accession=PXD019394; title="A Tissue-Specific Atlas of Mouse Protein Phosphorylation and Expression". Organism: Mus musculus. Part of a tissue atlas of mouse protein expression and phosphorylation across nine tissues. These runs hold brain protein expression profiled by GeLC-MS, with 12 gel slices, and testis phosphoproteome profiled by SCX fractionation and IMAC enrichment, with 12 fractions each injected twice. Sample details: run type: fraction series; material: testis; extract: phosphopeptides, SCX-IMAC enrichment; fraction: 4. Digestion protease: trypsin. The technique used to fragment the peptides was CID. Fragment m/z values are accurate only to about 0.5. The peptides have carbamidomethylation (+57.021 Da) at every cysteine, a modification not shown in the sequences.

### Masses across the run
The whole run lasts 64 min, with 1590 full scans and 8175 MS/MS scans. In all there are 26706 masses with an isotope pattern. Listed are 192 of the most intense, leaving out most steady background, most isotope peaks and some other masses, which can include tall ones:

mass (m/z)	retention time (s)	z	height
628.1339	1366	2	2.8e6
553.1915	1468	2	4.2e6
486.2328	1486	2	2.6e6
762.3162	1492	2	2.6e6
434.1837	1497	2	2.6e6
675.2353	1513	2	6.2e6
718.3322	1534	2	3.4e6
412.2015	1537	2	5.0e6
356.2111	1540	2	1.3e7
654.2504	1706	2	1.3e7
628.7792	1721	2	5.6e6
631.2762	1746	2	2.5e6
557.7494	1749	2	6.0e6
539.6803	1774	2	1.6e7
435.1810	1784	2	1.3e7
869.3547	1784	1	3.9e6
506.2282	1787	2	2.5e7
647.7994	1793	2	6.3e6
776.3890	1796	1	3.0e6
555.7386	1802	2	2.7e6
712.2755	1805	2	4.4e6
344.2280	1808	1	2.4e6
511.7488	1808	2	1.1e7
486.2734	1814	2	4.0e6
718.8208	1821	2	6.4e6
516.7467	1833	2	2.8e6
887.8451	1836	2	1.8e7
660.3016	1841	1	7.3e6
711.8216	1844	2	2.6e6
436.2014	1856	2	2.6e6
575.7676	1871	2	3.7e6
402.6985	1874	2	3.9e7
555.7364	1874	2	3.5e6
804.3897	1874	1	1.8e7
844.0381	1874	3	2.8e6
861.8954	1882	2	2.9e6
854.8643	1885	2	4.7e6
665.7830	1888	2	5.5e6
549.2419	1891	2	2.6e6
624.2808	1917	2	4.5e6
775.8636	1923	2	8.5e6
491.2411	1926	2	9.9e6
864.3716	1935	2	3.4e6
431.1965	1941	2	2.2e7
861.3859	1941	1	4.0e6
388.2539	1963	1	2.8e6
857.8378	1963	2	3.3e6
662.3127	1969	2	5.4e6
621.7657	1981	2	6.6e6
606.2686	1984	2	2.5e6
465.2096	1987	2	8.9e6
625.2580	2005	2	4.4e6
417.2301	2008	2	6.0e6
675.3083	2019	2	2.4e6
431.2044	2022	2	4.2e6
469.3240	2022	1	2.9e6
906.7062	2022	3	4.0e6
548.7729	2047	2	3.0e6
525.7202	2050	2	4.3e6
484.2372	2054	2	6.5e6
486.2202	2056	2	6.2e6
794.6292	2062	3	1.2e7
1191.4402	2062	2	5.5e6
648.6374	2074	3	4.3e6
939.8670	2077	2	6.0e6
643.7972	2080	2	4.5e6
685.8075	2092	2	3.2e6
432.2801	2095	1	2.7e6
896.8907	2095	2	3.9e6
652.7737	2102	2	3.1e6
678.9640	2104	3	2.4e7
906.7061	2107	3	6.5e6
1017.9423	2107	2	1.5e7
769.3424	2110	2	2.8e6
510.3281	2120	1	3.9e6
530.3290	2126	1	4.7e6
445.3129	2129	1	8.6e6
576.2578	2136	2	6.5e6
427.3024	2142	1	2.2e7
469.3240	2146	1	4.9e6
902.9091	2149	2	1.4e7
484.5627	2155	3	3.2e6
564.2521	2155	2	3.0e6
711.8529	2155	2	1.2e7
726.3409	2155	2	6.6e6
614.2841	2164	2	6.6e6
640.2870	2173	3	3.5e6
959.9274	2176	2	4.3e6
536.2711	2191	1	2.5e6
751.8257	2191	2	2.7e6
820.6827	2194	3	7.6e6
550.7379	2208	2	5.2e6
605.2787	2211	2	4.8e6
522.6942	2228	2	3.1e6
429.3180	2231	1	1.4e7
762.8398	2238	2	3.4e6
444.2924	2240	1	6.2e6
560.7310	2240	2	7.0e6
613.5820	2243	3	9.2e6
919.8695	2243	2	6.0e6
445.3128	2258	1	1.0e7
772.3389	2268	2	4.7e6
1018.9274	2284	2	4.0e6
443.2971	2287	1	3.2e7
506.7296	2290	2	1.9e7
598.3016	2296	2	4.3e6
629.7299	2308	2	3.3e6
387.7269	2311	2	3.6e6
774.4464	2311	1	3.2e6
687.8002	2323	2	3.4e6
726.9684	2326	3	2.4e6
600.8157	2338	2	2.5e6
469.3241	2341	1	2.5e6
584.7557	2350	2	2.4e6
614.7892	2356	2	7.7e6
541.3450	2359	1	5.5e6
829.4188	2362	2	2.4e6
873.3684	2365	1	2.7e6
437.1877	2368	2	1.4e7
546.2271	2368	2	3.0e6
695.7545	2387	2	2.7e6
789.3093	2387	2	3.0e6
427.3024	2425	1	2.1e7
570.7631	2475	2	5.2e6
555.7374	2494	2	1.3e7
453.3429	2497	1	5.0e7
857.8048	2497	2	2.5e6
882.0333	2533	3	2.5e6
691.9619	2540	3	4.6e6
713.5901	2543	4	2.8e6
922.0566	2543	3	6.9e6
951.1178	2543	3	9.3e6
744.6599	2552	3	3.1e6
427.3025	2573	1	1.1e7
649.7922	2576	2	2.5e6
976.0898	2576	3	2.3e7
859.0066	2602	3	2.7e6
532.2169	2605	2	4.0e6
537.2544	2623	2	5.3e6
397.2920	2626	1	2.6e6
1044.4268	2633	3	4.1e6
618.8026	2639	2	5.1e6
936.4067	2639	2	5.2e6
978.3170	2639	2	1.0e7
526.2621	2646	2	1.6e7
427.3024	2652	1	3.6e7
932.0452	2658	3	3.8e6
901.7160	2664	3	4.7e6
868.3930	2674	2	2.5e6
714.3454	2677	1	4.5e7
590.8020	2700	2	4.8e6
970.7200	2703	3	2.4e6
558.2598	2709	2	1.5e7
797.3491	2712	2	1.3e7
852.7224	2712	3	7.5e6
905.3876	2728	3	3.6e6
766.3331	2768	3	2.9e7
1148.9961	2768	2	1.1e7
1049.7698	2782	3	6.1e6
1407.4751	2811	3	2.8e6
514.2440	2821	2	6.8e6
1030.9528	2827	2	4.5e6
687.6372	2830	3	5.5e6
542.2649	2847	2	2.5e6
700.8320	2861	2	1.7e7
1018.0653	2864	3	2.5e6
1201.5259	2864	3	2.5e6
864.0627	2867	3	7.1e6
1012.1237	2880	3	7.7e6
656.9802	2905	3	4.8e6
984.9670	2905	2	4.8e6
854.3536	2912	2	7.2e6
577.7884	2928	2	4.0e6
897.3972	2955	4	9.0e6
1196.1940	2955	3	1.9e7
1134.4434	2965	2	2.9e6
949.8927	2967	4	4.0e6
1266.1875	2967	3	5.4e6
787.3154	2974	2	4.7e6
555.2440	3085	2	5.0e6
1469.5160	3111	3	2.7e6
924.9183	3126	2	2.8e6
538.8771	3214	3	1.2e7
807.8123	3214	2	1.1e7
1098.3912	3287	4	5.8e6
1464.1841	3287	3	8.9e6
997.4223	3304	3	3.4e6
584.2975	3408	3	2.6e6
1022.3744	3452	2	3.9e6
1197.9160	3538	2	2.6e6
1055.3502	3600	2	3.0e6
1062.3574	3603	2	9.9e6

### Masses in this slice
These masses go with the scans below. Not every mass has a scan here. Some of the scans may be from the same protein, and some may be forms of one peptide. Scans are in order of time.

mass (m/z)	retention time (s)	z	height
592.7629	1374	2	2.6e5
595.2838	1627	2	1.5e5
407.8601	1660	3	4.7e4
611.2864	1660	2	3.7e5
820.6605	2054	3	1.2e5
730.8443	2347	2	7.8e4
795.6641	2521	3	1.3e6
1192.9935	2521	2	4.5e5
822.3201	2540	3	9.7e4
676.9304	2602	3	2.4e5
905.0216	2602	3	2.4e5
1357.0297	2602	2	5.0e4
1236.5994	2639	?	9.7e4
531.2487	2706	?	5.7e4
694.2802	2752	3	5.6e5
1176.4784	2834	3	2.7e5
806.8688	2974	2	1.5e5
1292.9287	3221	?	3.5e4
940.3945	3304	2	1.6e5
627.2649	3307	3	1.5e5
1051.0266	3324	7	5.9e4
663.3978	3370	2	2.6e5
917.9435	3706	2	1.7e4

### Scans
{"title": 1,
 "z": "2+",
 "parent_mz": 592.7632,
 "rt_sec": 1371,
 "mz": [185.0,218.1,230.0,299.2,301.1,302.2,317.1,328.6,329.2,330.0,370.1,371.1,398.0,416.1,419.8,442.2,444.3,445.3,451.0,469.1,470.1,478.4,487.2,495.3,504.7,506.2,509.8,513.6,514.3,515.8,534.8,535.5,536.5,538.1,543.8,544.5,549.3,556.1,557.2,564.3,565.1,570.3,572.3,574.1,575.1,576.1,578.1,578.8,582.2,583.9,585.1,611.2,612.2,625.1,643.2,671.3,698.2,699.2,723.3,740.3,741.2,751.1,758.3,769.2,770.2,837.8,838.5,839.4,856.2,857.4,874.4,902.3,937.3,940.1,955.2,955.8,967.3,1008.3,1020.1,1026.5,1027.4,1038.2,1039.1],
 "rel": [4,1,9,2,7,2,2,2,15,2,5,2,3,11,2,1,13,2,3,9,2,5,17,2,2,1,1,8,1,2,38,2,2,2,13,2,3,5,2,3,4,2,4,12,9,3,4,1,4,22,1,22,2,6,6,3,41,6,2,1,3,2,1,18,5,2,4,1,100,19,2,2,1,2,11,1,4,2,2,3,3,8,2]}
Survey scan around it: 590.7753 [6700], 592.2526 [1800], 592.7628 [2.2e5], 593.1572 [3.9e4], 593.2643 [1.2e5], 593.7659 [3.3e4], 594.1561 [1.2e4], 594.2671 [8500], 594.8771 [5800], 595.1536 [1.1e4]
Candidate sequences:
1. SAAVSASS(+79.97)PEAK: very high, 99%
Peak labels:
230.0,b3
301.1,a4
329.2,b4
398.0,b5-H2O
416.1,b5
444.3,y4
445.3,y4 isotope
469.1,b6-H2O
470.1,b6-H2O isotope
487.2,b6
513.6,y10^2
543.8,precursor-H3PO4^2
549.3,y11^2
556.1,b7-H2O
557.2,b7-H2O isotope
574.1,b7
583.9,precursor-H2O^2
611.2,y5
612.2,y5 isotope
643.2,b8-H3PO4
671.3,y7-H3PO4
698.2,y6
699.2,y6 isotope
723.3,b8-H2O
740.3,b9-H3PO4
741.2,b8
758.3,y8-H3PO4
769.2,y7
770.2,y7 isotope
856.2,y8
955.2,y9
967.3,b10
1026.5,y10
1038.2,b11
1039.1,b11 isotope

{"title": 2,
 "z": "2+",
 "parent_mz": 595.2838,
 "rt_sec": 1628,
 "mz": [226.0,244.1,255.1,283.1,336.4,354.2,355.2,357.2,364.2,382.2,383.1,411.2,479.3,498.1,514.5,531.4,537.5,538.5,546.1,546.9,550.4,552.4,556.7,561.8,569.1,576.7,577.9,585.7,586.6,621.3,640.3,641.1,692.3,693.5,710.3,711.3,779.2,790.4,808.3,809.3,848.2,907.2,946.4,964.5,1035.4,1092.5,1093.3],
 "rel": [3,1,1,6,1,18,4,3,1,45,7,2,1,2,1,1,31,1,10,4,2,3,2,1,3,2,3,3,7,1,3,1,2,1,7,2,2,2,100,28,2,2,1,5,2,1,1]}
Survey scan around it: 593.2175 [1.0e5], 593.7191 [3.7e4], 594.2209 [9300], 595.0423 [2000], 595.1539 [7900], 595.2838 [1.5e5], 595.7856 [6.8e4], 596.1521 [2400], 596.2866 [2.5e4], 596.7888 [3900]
Candidate sequences:
1. PGAGVPAAASS(+79.97)PK: high, 95%
Peak labels:
244.1,y2
283.1,b4
354.2,a5
382.2,b5
383.1,b5 isotope
411.2,y3
498.1,y4
546.1,precursor-H3PO4^2
569.1,y5
621.3,b8
640.3,y6
641.1,y6 isotope
692.3,b9
710.3,y8-H3PO4
808.3,y8
848.2,b11-H3PO4
964.5,y10
1035.4,y11

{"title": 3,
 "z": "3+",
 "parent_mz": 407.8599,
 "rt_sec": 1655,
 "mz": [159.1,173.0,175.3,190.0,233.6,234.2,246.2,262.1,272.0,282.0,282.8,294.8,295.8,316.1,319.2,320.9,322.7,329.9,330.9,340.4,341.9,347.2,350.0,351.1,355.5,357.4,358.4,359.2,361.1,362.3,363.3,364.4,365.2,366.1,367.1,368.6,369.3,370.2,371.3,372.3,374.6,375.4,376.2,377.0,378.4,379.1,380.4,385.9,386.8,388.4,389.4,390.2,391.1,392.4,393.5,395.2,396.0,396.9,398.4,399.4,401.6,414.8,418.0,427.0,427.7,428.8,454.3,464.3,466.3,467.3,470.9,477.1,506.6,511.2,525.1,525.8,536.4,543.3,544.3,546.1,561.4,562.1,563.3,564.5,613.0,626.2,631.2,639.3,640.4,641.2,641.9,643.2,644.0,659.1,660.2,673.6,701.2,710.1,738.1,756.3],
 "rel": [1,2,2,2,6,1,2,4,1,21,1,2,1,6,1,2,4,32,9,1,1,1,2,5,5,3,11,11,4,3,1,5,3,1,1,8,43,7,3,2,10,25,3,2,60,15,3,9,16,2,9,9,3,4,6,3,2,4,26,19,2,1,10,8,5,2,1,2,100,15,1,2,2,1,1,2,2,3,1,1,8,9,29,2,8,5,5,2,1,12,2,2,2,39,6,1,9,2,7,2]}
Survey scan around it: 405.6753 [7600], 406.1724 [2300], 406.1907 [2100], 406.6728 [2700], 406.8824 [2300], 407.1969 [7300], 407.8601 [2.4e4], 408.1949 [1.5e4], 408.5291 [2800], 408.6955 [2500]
Candidate sequences:
1. EGT(+79.97)PPPPPPPR: very high, 99%
Peak labels:
282.0,y5^2 or b5^2
329.9,b7-H3PO4^2 or b6^2
369.3,y3
370.2,y3 isotope
375.4,precursor-H3PO4^3
378.4,b8-H3PO4^2 or b7^2
464.3,b5-H3PO4
466.3,y4
467.3,y4 isotope
562.1,b5
563.3,y5
564.5,y5 isotope
641.2,b6-H2O
659.1,b6

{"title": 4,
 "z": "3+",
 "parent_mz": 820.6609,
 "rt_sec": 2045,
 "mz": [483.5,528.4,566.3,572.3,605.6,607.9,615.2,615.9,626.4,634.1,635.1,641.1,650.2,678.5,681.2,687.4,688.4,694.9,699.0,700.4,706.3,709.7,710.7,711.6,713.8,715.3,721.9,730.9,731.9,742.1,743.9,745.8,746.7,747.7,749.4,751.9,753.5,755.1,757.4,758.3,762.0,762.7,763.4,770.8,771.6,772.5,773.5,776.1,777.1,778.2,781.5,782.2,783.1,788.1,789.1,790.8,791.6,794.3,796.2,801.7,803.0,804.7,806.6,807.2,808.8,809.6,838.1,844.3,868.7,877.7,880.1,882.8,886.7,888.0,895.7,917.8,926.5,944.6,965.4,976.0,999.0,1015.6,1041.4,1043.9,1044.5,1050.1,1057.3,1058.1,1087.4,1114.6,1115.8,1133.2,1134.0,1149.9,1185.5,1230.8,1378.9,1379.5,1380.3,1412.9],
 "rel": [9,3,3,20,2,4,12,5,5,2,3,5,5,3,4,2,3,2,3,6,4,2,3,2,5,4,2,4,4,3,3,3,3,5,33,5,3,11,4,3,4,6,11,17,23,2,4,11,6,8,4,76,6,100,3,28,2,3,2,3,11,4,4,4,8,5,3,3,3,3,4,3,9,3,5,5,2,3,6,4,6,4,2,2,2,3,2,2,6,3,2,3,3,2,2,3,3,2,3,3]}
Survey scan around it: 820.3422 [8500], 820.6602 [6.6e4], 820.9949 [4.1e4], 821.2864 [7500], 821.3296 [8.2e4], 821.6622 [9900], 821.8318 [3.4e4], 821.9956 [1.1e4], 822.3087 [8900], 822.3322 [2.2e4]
Candidate sequences:
1. EHYPVSS(+79.97)PSS(+79.97)PS(+79.97)PPAQPGGVSR: low, 60%
2. EHYPVS(+79.97)SPSS(+79.97)PS(+79.97)PPAQPGGVSR: very low, 15%
3. EHYPVSS(+79.97)PS(+79.97)SPS(+79.97)PPAQPGGVSR: very low, 10%
4. something else: very low, 15%
Peak labels (first sequence):
483.5,y10^2
572.3,y6
615.2,y12^2
626.4,b5
700.4,y7
771.6,y8
772.5,y8 isotope
782.2,b7-H3PO4 or y15-H2O^2
788.1,precursor-H3PO4^3
790.8,y15^2

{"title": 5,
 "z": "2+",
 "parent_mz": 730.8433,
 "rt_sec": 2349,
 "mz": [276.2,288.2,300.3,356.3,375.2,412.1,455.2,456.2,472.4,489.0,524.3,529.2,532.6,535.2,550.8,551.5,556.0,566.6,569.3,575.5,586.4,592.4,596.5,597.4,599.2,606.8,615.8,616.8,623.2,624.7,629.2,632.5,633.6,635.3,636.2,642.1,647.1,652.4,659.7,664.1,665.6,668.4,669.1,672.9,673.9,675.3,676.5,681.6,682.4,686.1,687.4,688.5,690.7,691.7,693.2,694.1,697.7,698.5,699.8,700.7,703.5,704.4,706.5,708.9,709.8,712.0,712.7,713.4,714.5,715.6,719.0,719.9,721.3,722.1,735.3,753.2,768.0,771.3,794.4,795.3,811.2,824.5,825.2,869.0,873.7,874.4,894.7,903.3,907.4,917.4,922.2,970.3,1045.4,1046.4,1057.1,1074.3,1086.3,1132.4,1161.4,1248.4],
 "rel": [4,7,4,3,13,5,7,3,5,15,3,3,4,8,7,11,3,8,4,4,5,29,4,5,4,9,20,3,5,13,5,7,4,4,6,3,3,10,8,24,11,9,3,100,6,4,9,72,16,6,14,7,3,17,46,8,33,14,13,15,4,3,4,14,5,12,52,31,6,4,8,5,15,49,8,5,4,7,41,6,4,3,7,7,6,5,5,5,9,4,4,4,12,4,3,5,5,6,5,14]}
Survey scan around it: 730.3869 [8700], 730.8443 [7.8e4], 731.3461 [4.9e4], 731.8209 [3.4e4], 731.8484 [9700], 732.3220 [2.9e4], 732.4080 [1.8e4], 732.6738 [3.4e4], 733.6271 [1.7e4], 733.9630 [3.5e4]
Candidate sequences:
1. VLSSS(+79.97)LTTGCSLR: high, 85%
2. VLSS(+79.97)SLTTGCSLR: very low, 15%
Peak labels (first sequence):
288.2,y2
300.3,b3
375.2,y3
489.0,y9-H3PO4^2
535.2,y4
569.3,b6-H3PO4
592.4,y5
615.8,y11-H2O^2
624.7,y11^2
675.3,y6-H2O
682.4,precursor-H3PO4^2
693.2,y6
694.1,y6 isotope
722.1,precursor-H2O^2
771.3,b8-H3PO4
794.4,y7
795.3,y7 isotope
907.4,y8
1161.4,y10
1248.4,y11

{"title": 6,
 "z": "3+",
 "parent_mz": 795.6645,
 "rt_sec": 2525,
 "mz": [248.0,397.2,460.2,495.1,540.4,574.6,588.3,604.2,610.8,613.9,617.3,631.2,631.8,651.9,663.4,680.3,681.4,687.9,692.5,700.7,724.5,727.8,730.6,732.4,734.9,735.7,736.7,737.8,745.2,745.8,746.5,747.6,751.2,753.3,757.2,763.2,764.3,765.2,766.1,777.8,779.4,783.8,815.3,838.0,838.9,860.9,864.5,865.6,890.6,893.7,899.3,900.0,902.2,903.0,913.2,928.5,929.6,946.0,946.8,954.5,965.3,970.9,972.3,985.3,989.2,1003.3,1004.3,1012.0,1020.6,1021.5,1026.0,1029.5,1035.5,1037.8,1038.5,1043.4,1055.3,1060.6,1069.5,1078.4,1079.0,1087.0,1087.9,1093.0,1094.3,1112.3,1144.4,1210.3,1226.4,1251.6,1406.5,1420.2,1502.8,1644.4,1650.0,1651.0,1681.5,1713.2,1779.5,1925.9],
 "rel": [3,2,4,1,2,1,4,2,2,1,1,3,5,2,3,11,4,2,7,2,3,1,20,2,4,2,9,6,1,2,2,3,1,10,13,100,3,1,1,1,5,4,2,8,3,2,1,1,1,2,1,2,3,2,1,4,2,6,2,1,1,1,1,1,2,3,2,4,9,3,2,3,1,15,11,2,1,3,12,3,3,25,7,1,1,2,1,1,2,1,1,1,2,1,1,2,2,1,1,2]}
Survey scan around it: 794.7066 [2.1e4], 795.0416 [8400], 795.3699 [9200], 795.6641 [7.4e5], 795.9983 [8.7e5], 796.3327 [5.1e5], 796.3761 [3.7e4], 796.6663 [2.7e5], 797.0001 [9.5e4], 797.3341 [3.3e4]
Candidate sequences:
1. VIS(+79.97)DSESDIGGS(+79.97)DVEFKPDTK: high, 95%
Peak labels:
460.2,y4
588.3,y5
680.3,y12^2
736.7,y13^2
763.2,precursor-H3PO4^3
838.0,y15^2
928.5,b9-H3PO4
929.6,b9-H3PO4 isotope
946.0,y17^2
1012.0,b18^2
1020.6,b19-H3PO4^2
1037.8,y19-H3PO4^2
1069.5,b19^2
1087.0,y19^2

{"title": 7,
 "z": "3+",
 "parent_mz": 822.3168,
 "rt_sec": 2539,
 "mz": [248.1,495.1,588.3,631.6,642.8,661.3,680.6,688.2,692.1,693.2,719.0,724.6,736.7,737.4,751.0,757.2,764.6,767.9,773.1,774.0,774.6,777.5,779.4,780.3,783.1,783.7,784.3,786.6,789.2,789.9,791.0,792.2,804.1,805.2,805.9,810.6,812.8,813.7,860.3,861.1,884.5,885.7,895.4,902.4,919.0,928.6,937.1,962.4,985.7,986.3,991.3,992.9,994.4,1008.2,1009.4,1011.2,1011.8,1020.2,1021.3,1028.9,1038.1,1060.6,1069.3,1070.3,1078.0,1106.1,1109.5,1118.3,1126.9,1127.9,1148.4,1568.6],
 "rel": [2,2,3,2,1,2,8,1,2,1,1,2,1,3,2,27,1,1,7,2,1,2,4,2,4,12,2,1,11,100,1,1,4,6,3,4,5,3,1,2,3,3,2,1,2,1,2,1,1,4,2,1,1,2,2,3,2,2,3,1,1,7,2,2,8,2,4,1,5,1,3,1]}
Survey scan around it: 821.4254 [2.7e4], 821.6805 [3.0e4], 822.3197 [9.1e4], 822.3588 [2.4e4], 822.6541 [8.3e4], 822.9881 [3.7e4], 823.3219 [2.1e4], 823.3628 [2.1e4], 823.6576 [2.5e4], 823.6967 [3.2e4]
Compared with scan 6, the neutral mass is about 79.96 Da heavier. Shared peaks include scan 6's y5 and y12^2. Shifted by that mass, divided by the ion's charge: scan 6's b19^2 to 1109.5, y19^2 to 1126.9.
Candidate sequences:
1. VIS(+79.97)DS(+79.97)ESDIGGS(+79.97)DVEFKPDTK: moderate, 75%
2. VIS(+79.97)DS(+79.97)ESDIGGSDVEFKPDT(+79.97)K: very low, 20%
Peak labels (first sequence):
588.3,y5
631.6,y12-H3PO4^2
680.6,y12^2
783.7,y20-H2O^3 or y20-NH3^3
789.2,y15-H3PO4^2 or y20^3
789.9,precursor-H3PO4^3
937.1,y17-H3PO4^2
1078.0,y19-H3PO4^2
1109.5,b19^2
1126.9,y19^2

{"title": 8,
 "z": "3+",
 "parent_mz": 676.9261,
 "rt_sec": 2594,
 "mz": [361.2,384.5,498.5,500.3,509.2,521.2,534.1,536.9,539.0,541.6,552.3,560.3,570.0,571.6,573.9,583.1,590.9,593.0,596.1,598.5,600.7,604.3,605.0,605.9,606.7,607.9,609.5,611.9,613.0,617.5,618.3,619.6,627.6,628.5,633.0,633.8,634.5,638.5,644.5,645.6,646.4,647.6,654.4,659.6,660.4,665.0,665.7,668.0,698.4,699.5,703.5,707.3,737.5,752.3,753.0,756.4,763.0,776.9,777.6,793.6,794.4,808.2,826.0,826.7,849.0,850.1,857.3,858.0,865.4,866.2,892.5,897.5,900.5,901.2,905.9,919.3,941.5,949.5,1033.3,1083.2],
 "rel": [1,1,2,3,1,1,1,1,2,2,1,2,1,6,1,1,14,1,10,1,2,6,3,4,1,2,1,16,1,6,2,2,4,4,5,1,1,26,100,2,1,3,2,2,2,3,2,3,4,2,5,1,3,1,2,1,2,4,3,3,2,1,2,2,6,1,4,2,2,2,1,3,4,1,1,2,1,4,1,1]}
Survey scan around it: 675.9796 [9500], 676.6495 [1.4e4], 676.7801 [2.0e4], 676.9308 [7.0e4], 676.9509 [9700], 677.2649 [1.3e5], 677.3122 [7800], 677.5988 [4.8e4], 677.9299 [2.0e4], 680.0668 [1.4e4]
Candidate sequences:
1. MSCFS(+79.97)RPSMS(+79.97)PTPLDR: moderate, 70%
2. MSCFSRPS(+79.97)MS(+79.97)PTPLDR: very low, 20%
Peak labels (first sequence):
500.3,y4
590.9,y10^2
617.5,b10-H3PO4^2
644.5,precursor-H3PO4^3
698.4,y6
699.5,y6 isotope
703.5,y12-H3PO4^2
776.9,y13-H3PO4^2
826.0,y13^2
865.4,y7
900.5,y15-H3PO4^2
949.5,y15^2

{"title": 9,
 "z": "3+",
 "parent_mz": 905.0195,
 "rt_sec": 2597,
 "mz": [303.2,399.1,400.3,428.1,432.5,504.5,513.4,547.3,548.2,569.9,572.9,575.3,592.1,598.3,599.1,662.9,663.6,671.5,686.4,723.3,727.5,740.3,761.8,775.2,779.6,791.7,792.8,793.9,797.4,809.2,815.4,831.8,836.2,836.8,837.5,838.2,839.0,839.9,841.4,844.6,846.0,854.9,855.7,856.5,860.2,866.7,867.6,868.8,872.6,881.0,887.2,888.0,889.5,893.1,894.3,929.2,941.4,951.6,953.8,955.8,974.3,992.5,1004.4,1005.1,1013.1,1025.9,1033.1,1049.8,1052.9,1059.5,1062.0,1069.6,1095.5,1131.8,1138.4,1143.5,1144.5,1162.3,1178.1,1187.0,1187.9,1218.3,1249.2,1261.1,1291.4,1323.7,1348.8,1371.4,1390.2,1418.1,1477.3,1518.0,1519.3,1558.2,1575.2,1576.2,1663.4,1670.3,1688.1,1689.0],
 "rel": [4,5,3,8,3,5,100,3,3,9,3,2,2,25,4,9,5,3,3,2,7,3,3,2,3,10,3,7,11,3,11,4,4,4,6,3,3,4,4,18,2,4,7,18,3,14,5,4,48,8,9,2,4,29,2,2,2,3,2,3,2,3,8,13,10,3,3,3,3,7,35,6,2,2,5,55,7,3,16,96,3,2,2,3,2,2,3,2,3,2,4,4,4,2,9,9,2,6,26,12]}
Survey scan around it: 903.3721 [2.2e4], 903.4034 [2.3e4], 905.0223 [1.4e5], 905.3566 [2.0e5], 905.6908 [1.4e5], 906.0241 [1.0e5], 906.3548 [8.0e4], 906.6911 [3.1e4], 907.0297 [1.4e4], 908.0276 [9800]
Candidate sequences:
1. (-17.03)-QASASYDS(+79.97)EEEEEGLPMSYDEKR: very high, 99%
Peak labels:
303.2,y2
428.1,b5
513.4,y8^2
547.3,y4
569.9,y9^2
598.3,y10^2
662.9,y11^2
775.2,b8-H3PO4
791.7,y13^2 or y19^3
797.4,y6
815.4,y20^3
856.5,y14^2
872.6,precursor-H3PO4^3
893.1,b16^2
1004.4,y16^2
1013.1,y17-H3PO4^2
1062.0,y17^2
1138.4,y9
1143.5,y18^2
1162.3,b11-H3PO4
1187.0,y19^2
1291.4,b12-H3PO4
1575.2,b14
1576.2,b14 isotope

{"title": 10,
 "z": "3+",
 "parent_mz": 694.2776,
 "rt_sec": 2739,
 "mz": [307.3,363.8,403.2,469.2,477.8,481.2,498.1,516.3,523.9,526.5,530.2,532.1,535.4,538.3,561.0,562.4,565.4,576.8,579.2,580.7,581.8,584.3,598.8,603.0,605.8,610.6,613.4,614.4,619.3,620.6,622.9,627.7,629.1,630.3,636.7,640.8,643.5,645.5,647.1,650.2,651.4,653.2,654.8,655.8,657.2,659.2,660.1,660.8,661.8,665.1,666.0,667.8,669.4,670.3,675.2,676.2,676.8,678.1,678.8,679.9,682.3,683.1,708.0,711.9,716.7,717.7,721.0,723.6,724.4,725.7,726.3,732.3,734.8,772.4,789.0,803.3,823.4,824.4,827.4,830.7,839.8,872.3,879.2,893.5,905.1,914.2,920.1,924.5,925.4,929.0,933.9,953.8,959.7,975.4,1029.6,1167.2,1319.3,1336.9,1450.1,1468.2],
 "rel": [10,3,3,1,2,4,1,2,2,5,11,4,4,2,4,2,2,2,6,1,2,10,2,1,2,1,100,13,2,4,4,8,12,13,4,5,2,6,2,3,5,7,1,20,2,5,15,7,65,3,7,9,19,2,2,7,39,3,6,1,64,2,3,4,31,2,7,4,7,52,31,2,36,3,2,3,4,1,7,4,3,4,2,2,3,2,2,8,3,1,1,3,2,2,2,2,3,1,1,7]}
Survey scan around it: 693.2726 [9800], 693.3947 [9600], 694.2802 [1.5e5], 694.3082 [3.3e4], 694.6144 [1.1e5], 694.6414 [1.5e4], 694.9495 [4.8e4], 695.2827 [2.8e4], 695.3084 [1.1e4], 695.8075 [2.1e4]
Candidate sequences:
1. S(+79.97)QSS(+79.97)HSYDDSTLPLIDR: very low, 35%
2. S(+79.97)QS(+79.97)SHSYDDSTLPLIDR: very low, 35%
3. S(+79.97)QSSHS(+79.97)YDDSTLPLIDR: very low, 25%
Peak labels (first sequence):
307.3,y5^2
403.2,y3
477.8,b8-H3PO4^2
516.3,y4
532.1,b4-H2O
535.4,b9-H3PO4^2
584.3,b9^2
613.4,y5
614.4,y5 isotope
627.7,b10^2
629.1,b11-H3PO4^2
661.8,precursor-H3PO4^3
669.4,b11-H2O^2
676.2,b6-H3PO4
725.7,b12-H2O^2
726.3,y6
734.8,b12^2
827.4,y7
839.8,b14^2
893.5,y15^2
905.1,b16-H3PO4^2
1167.2,b9

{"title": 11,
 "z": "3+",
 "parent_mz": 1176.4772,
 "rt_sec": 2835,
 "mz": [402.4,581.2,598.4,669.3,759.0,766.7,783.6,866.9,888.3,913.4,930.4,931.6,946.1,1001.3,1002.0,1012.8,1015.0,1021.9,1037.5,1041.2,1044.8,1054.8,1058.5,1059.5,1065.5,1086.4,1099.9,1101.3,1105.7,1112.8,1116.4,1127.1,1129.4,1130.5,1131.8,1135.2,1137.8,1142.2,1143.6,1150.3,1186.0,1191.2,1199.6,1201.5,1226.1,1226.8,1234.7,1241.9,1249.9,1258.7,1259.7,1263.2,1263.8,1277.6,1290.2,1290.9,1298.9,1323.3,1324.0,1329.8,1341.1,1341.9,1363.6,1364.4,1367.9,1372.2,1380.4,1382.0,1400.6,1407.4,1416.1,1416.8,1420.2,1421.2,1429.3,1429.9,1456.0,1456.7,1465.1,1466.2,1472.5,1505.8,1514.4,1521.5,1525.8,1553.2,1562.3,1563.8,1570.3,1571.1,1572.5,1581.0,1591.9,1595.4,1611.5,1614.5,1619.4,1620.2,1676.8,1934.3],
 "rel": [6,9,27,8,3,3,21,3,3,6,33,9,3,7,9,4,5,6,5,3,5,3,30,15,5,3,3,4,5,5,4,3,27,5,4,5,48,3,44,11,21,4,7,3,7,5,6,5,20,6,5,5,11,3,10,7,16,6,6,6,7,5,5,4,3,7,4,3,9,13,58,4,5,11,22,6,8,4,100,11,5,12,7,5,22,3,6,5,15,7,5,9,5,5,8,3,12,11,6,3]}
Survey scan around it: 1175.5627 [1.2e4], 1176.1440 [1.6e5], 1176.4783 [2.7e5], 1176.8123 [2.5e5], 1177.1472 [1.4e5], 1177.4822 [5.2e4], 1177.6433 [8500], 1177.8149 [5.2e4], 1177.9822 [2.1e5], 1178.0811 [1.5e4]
Candidate sequences: unknown

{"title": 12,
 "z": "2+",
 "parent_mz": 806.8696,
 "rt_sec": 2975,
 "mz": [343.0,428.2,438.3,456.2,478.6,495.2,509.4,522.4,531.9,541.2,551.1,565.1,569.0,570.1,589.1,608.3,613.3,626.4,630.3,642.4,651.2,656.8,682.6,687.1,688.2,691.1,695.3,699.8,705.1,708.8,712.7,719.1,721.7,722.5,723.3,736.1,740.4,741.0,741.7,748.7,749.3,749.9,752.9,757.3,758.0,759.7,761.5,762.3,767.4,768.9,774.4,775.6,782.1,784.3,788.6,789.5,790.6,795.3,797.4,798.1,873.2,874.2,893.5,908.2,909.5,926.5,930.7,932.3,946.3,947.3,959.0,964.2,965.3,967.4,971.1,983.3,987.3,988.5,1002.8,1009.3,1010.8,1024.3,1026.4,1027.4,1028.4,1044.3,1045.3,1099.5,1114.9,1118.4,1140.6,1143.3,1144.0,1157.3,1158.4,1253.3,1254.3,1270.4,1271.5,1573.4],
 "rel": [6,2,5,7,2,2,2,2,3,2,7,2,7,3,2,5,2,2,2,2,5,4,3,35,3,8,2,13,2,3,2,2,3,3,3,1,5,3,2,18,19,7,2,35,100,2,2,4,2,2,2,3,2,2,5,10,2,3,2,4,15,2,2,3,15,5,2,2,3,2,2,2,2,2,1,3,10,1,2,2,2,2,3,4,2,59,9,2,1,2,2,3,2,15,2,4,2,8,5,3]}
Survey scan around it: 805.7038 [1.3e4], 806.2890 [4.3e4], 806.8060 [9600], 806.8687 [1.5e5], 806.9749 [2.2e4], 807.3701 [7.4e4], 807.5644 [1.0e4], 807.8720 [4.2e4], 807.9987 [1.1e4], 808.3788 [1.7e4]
Candidate sequences:
1. TIQIIGNWGCQS(+79.97)R: very high, 99%
Peak labels:
343.0,b3
438.3,b4-H2O
456.2,b4
541.2,a5
589.1,y5-H3PO4
608.3,b6-H2O
626.4,b6
687.1,y5
688.2,y5 isotope
699.8,y11^2
740.4,b7
758.0,precursor-H3PO4^2
873.2,y6
874.2,y6 isotope
909.5,b8-NH3
926.5,b8
946.3,y8-H3PO4
947.3,y8-H3PO4 isotope
983.3,b9
987.3,y7
1044.3,y8
1045.3,y8 isotope
1143.3,b10
1157.3,y9
1158.4,y9 isotope
1270.4,y10
1271.5,b11

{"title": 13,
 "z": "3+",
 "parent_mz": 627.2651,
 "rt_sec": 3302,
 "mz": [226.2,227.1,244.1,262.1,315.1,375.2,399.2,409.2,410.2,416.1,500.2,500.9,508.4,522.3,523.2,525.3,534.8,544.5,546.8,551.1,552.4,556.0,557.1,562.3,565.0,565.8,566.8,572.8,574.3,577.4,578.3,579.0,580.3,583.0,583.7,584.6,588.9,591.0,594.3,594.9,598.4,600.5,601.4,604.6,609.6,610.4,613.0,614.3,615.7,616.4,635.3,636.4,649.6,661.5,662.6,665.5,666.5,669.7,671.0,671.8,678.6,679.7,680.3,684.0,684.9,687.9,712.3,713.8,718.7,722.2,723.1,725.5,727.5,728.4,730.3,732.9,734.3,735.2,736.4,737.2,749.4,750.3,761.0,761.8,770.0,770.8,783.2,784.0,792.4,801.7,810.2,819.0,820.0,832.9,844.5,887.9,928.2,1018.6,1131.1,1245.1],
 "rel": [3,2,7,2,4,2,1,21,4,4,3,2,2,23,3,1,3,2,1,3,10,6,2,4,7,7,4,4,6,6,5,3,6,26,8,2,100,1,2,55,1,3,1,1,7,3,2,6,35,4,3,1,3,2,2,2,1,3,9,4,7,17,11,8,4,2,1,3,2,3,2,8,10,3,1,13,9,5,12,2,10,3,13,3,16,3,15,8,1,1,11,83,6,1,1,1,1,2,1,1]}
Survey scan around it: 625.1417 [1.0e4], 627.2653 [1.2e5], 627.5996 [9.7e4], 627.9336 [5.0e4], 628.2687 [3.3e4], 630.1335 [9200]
Candidate sequences:
1. DQATS(+79.97)MS(+79.97)HINLLFSR: very high, 99%
Peak labels:
226.2,b2-H2O
315.1,b3
409.2,y3
410.2,y3 isotope
416.1,b4
500.2,y8^2
522.3,y4
523.2,y4 isotope
534.8,y9-H3PO4^2
574.3,b10-H3PO4^2
583.0,b5 or y14-H2O^3
583.7,y9^2
588.9,y14^3
594.9,precursor-H3PO4^3
600.5,y10-H3PO4^2
635.3,y5
636.4,y5 isotope
671.0,b11-H2O^2
679.7,b11^2
684.0,y11-H3PO4^2
727.5,b12-H2O^2
732.9,y11^2
734.3,y12-H3PO4^2
736.4,b12^2
749.4,y6
750.3,y6 isotope
761.0,b13-H3PO4^2
770.0,y13-H3PO4^2
783.2,b7-H3PO4 or y12^2
819.0,y13^2

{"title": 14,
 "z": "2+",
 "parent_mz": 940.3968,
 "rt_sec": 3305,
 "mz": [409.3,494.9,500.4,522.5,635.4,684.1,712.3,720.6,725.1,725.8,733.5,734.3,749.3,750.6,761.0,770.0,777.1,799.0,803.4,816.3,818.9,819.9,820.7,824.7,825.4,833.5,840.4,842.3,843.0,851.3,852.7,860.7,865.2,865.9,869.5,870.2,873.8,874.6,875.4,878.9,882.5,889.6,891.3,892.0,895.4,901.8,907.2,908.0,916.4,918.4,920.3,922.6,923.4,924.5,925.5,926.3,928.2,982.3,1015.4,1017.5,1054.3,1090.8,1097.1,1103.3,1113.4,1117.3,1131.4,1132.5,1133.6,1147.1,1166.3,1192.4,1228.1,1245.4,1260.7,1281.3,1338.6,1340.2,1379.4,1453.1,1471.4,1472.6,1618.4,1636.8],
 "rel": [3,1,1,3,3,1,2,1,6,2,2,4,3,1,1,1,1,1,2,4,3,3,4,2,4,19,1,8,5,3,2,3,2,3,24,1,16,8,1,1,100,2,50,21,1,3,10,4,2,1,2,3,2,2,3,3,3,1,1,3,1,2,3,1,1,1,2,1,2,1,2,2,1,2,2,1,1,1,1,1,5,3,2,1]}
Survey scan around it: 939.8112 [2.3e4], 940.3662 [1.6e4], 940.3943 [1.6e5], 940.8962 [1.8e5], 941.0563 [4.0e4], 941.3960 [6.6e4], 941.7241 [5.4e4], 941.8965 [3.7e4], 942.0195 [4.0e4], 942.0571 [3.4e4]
The same neutral mass as scan 13, in a different charge state and at about the same time. The peaks in common include that scan's y3, y4, y5, y6 and y13^2.
Candidate sequences:
1. DQATS(+79.97)MS(+79.97)HINLLFSR: moderate, 65%
2. DQAT(+79.97)SMS(+79.97)HINLLFSR: very low, 20%
3. DQAT(+79.97)S(+79.97)MSHINLLFSR: very low, 10%
Peak labels (first sequence):
409.3,y3
522.5,y4
635.4,y5
734.3,y12-H3PO4^2
749.3,y6
818.9,y13^2
873.8,y14-H2O^2
882.5,y14^2
891.3,precursor-H3PO4^2
920.3,b8-H3PO4
1471.4,b12
1472.6,b12 isotope

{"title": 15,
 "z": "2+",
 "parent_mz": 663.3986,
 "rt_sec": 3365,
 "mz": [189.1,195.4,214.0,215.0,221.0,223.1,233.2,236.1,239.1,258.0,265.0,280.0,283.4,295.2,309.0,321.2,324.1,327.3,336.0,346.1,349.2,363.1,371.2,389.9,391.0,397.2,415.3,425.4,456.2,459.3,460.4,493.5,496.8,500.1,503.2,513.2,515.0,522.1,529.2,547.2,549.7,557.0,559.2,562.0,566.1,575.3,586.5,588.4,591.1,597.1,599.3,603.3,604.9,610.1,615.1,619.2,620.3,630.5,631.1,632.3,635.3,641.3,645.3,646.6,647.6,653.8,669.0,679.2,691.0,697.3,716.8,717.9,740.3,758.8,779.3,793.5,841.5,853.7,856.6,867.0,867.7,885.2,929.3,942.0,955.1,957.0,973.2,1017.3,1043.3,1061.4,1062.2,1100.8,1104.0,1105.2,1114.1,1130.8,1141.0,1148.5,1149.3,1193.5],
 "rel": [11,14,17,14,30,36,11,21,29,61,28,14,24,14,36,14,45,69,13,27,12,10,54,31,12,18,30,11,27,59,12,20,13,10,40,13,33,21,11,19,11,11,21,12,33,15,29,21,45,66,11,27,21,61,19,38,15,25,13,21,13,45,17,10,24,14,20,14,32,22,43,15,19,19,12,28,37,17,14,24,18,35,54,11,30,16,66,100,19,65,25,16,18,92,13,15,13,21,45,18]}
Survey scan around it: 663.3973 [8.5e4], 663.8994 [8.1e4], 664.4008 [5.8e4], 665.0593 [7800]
Candidate sequences: unassigned

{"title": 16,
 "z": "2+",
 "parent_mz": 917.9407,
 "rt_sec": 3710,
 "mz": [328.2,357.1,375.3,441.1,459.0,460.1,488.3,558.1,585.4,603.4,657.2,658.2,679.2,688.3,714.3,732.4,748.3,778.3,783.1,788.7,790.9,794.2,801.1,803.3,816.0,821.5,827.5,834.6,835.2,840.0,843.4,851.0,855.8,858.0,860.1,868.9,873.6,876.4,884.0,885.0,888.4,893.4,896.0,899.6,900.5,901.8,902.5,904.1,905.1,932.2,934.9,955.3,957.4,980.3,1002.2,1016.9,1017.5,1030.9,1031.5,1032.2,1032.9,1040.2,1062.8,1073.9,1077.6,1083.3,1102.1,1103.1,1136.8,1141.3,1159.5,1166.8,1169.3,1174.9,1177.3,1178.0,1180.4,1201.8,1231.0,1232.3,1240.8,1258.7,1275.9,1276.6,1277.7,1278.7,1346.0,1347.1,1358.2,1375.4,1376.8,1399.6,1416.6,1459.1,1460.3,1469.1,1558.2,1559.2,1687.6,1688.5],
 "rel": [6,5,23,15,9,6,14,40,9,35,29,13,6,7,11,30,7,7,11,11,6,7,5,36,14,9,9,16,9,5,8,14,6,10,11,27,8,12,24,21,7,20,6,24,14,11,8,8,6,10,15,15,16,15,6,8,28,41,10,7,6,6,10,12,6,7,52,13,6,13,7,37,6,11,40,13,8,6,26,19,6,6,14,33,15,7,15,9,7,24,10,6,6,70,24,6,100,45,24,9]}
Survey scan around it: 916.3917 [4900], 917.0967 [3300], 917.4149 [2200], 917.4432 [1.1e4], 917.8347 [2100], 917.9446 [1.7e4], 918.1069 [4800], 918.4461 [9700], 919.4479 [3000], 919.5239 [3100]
Candidate sequences:
1. (+43.01)-SESLVVCDVAEDLVEK: high, 85%
2. something else: very low, 15%
Peak labels:
357.1,y3-H2O
375.3,y3
488.3,y4
603.4,y5
688.3,y12^2
714.3,y6-H2O
732.4,y6
788.7,y14^2
803.3,y7
902.5,y8
1017.5,y9
1159.5,y10-H2O
1177.3,y10
1232.3,b11
1258.7,y11-H2O
1276.6,y11
1277.7,y11 isotope
1375.4,y12

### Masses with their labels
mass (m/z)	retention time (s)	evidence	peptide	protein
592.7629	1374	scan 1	SAAVSASS(+79.97)PEAK	Msh6
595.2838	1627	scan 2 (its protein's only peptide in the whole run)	PGAGVPAAASS(+79.97)PK	Zfp638 (rests on one peptide)
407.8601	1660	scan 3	EGT(+79.97)PPPPPPPR	Ncor2
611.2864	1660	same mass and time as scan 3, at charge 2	EGT(+79.97)PPPPPPPR	Ncor2
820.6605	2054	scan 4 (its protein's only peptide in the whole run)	EHYPVSS(+79.97)PSS(+79.97)PS(+79.97)PPAQPGGVSR (site uncertain)	Ankrd17 (rests on one peptide)
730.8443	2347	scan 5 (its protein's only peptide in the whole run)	VLSSS(+79.97)LTTGCSLR (site uncertain)	Naa30 (rests on one peptide)
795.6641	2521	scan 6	VIS(+79.97)DSESDIGGS(+79.97)DVEFKPDTK	Msh6
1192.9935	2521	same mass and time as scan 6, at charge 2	VIS(+79.97)DSESDIGGS(+79.97)DVEFKPDTK	Msh6
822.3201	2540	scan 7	VIS(+79.97)DS(+79.97)ESDIGGS(+79.97)DVEFKPDTK (site uncertain)	Msh6
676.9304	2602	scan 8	MSCFS(+79.97)RPSMS(+79.97)PTPLDR (site uncertain)	Srrm2
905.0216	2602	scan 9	(-17.03)-QASASYDS(+79.97)EEEEEGLPMSYDEKR	Brd3
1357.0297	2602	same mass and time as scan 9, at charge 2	(-17.03)-QASASYDS(+79.97)EEEEEGLPMSYDEKR	Brd3
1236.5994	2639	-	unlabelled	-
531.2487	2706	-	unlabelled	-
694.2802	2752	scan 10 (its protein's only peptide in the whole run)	S(+79.97)QSS(+79.97)HSYDDSTLPLIDR (site uncertain)	Ctnnd1 (rests on one peptide)
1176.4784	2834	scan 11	unlabelled	-
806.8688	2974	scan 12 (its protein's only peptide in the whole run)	TIQIIGNWGCQS(+79.97)R	Rasa2 (rests on one peptide)
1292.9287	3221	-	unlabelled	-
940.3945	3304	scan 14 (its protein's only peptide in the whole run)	DQATS(+79.97)MS(+79.97)HINLLFSR (site uncertain)	Fam171a1 (rests on one peptide)
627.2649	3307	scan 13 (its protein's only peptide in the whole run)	DQATS(+79.97)MS(+79.97)HINLLFSR	Fam171a1 (rests on one peptide)
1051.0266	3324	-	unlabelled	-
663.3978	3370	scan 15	unlabelled	-
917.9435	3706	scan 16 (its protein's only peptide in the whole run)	(+43.01)-SESLVVCDVAEDLVEK	Gmfb (rests on one peptide)

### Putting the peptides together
- Scans 1, 6 and 7: 2 peptides of DNA mismatch repair protein Msh6 (Msh6, P54276). These scans cover residues 56-67 and 250-270 of its 1358 residues.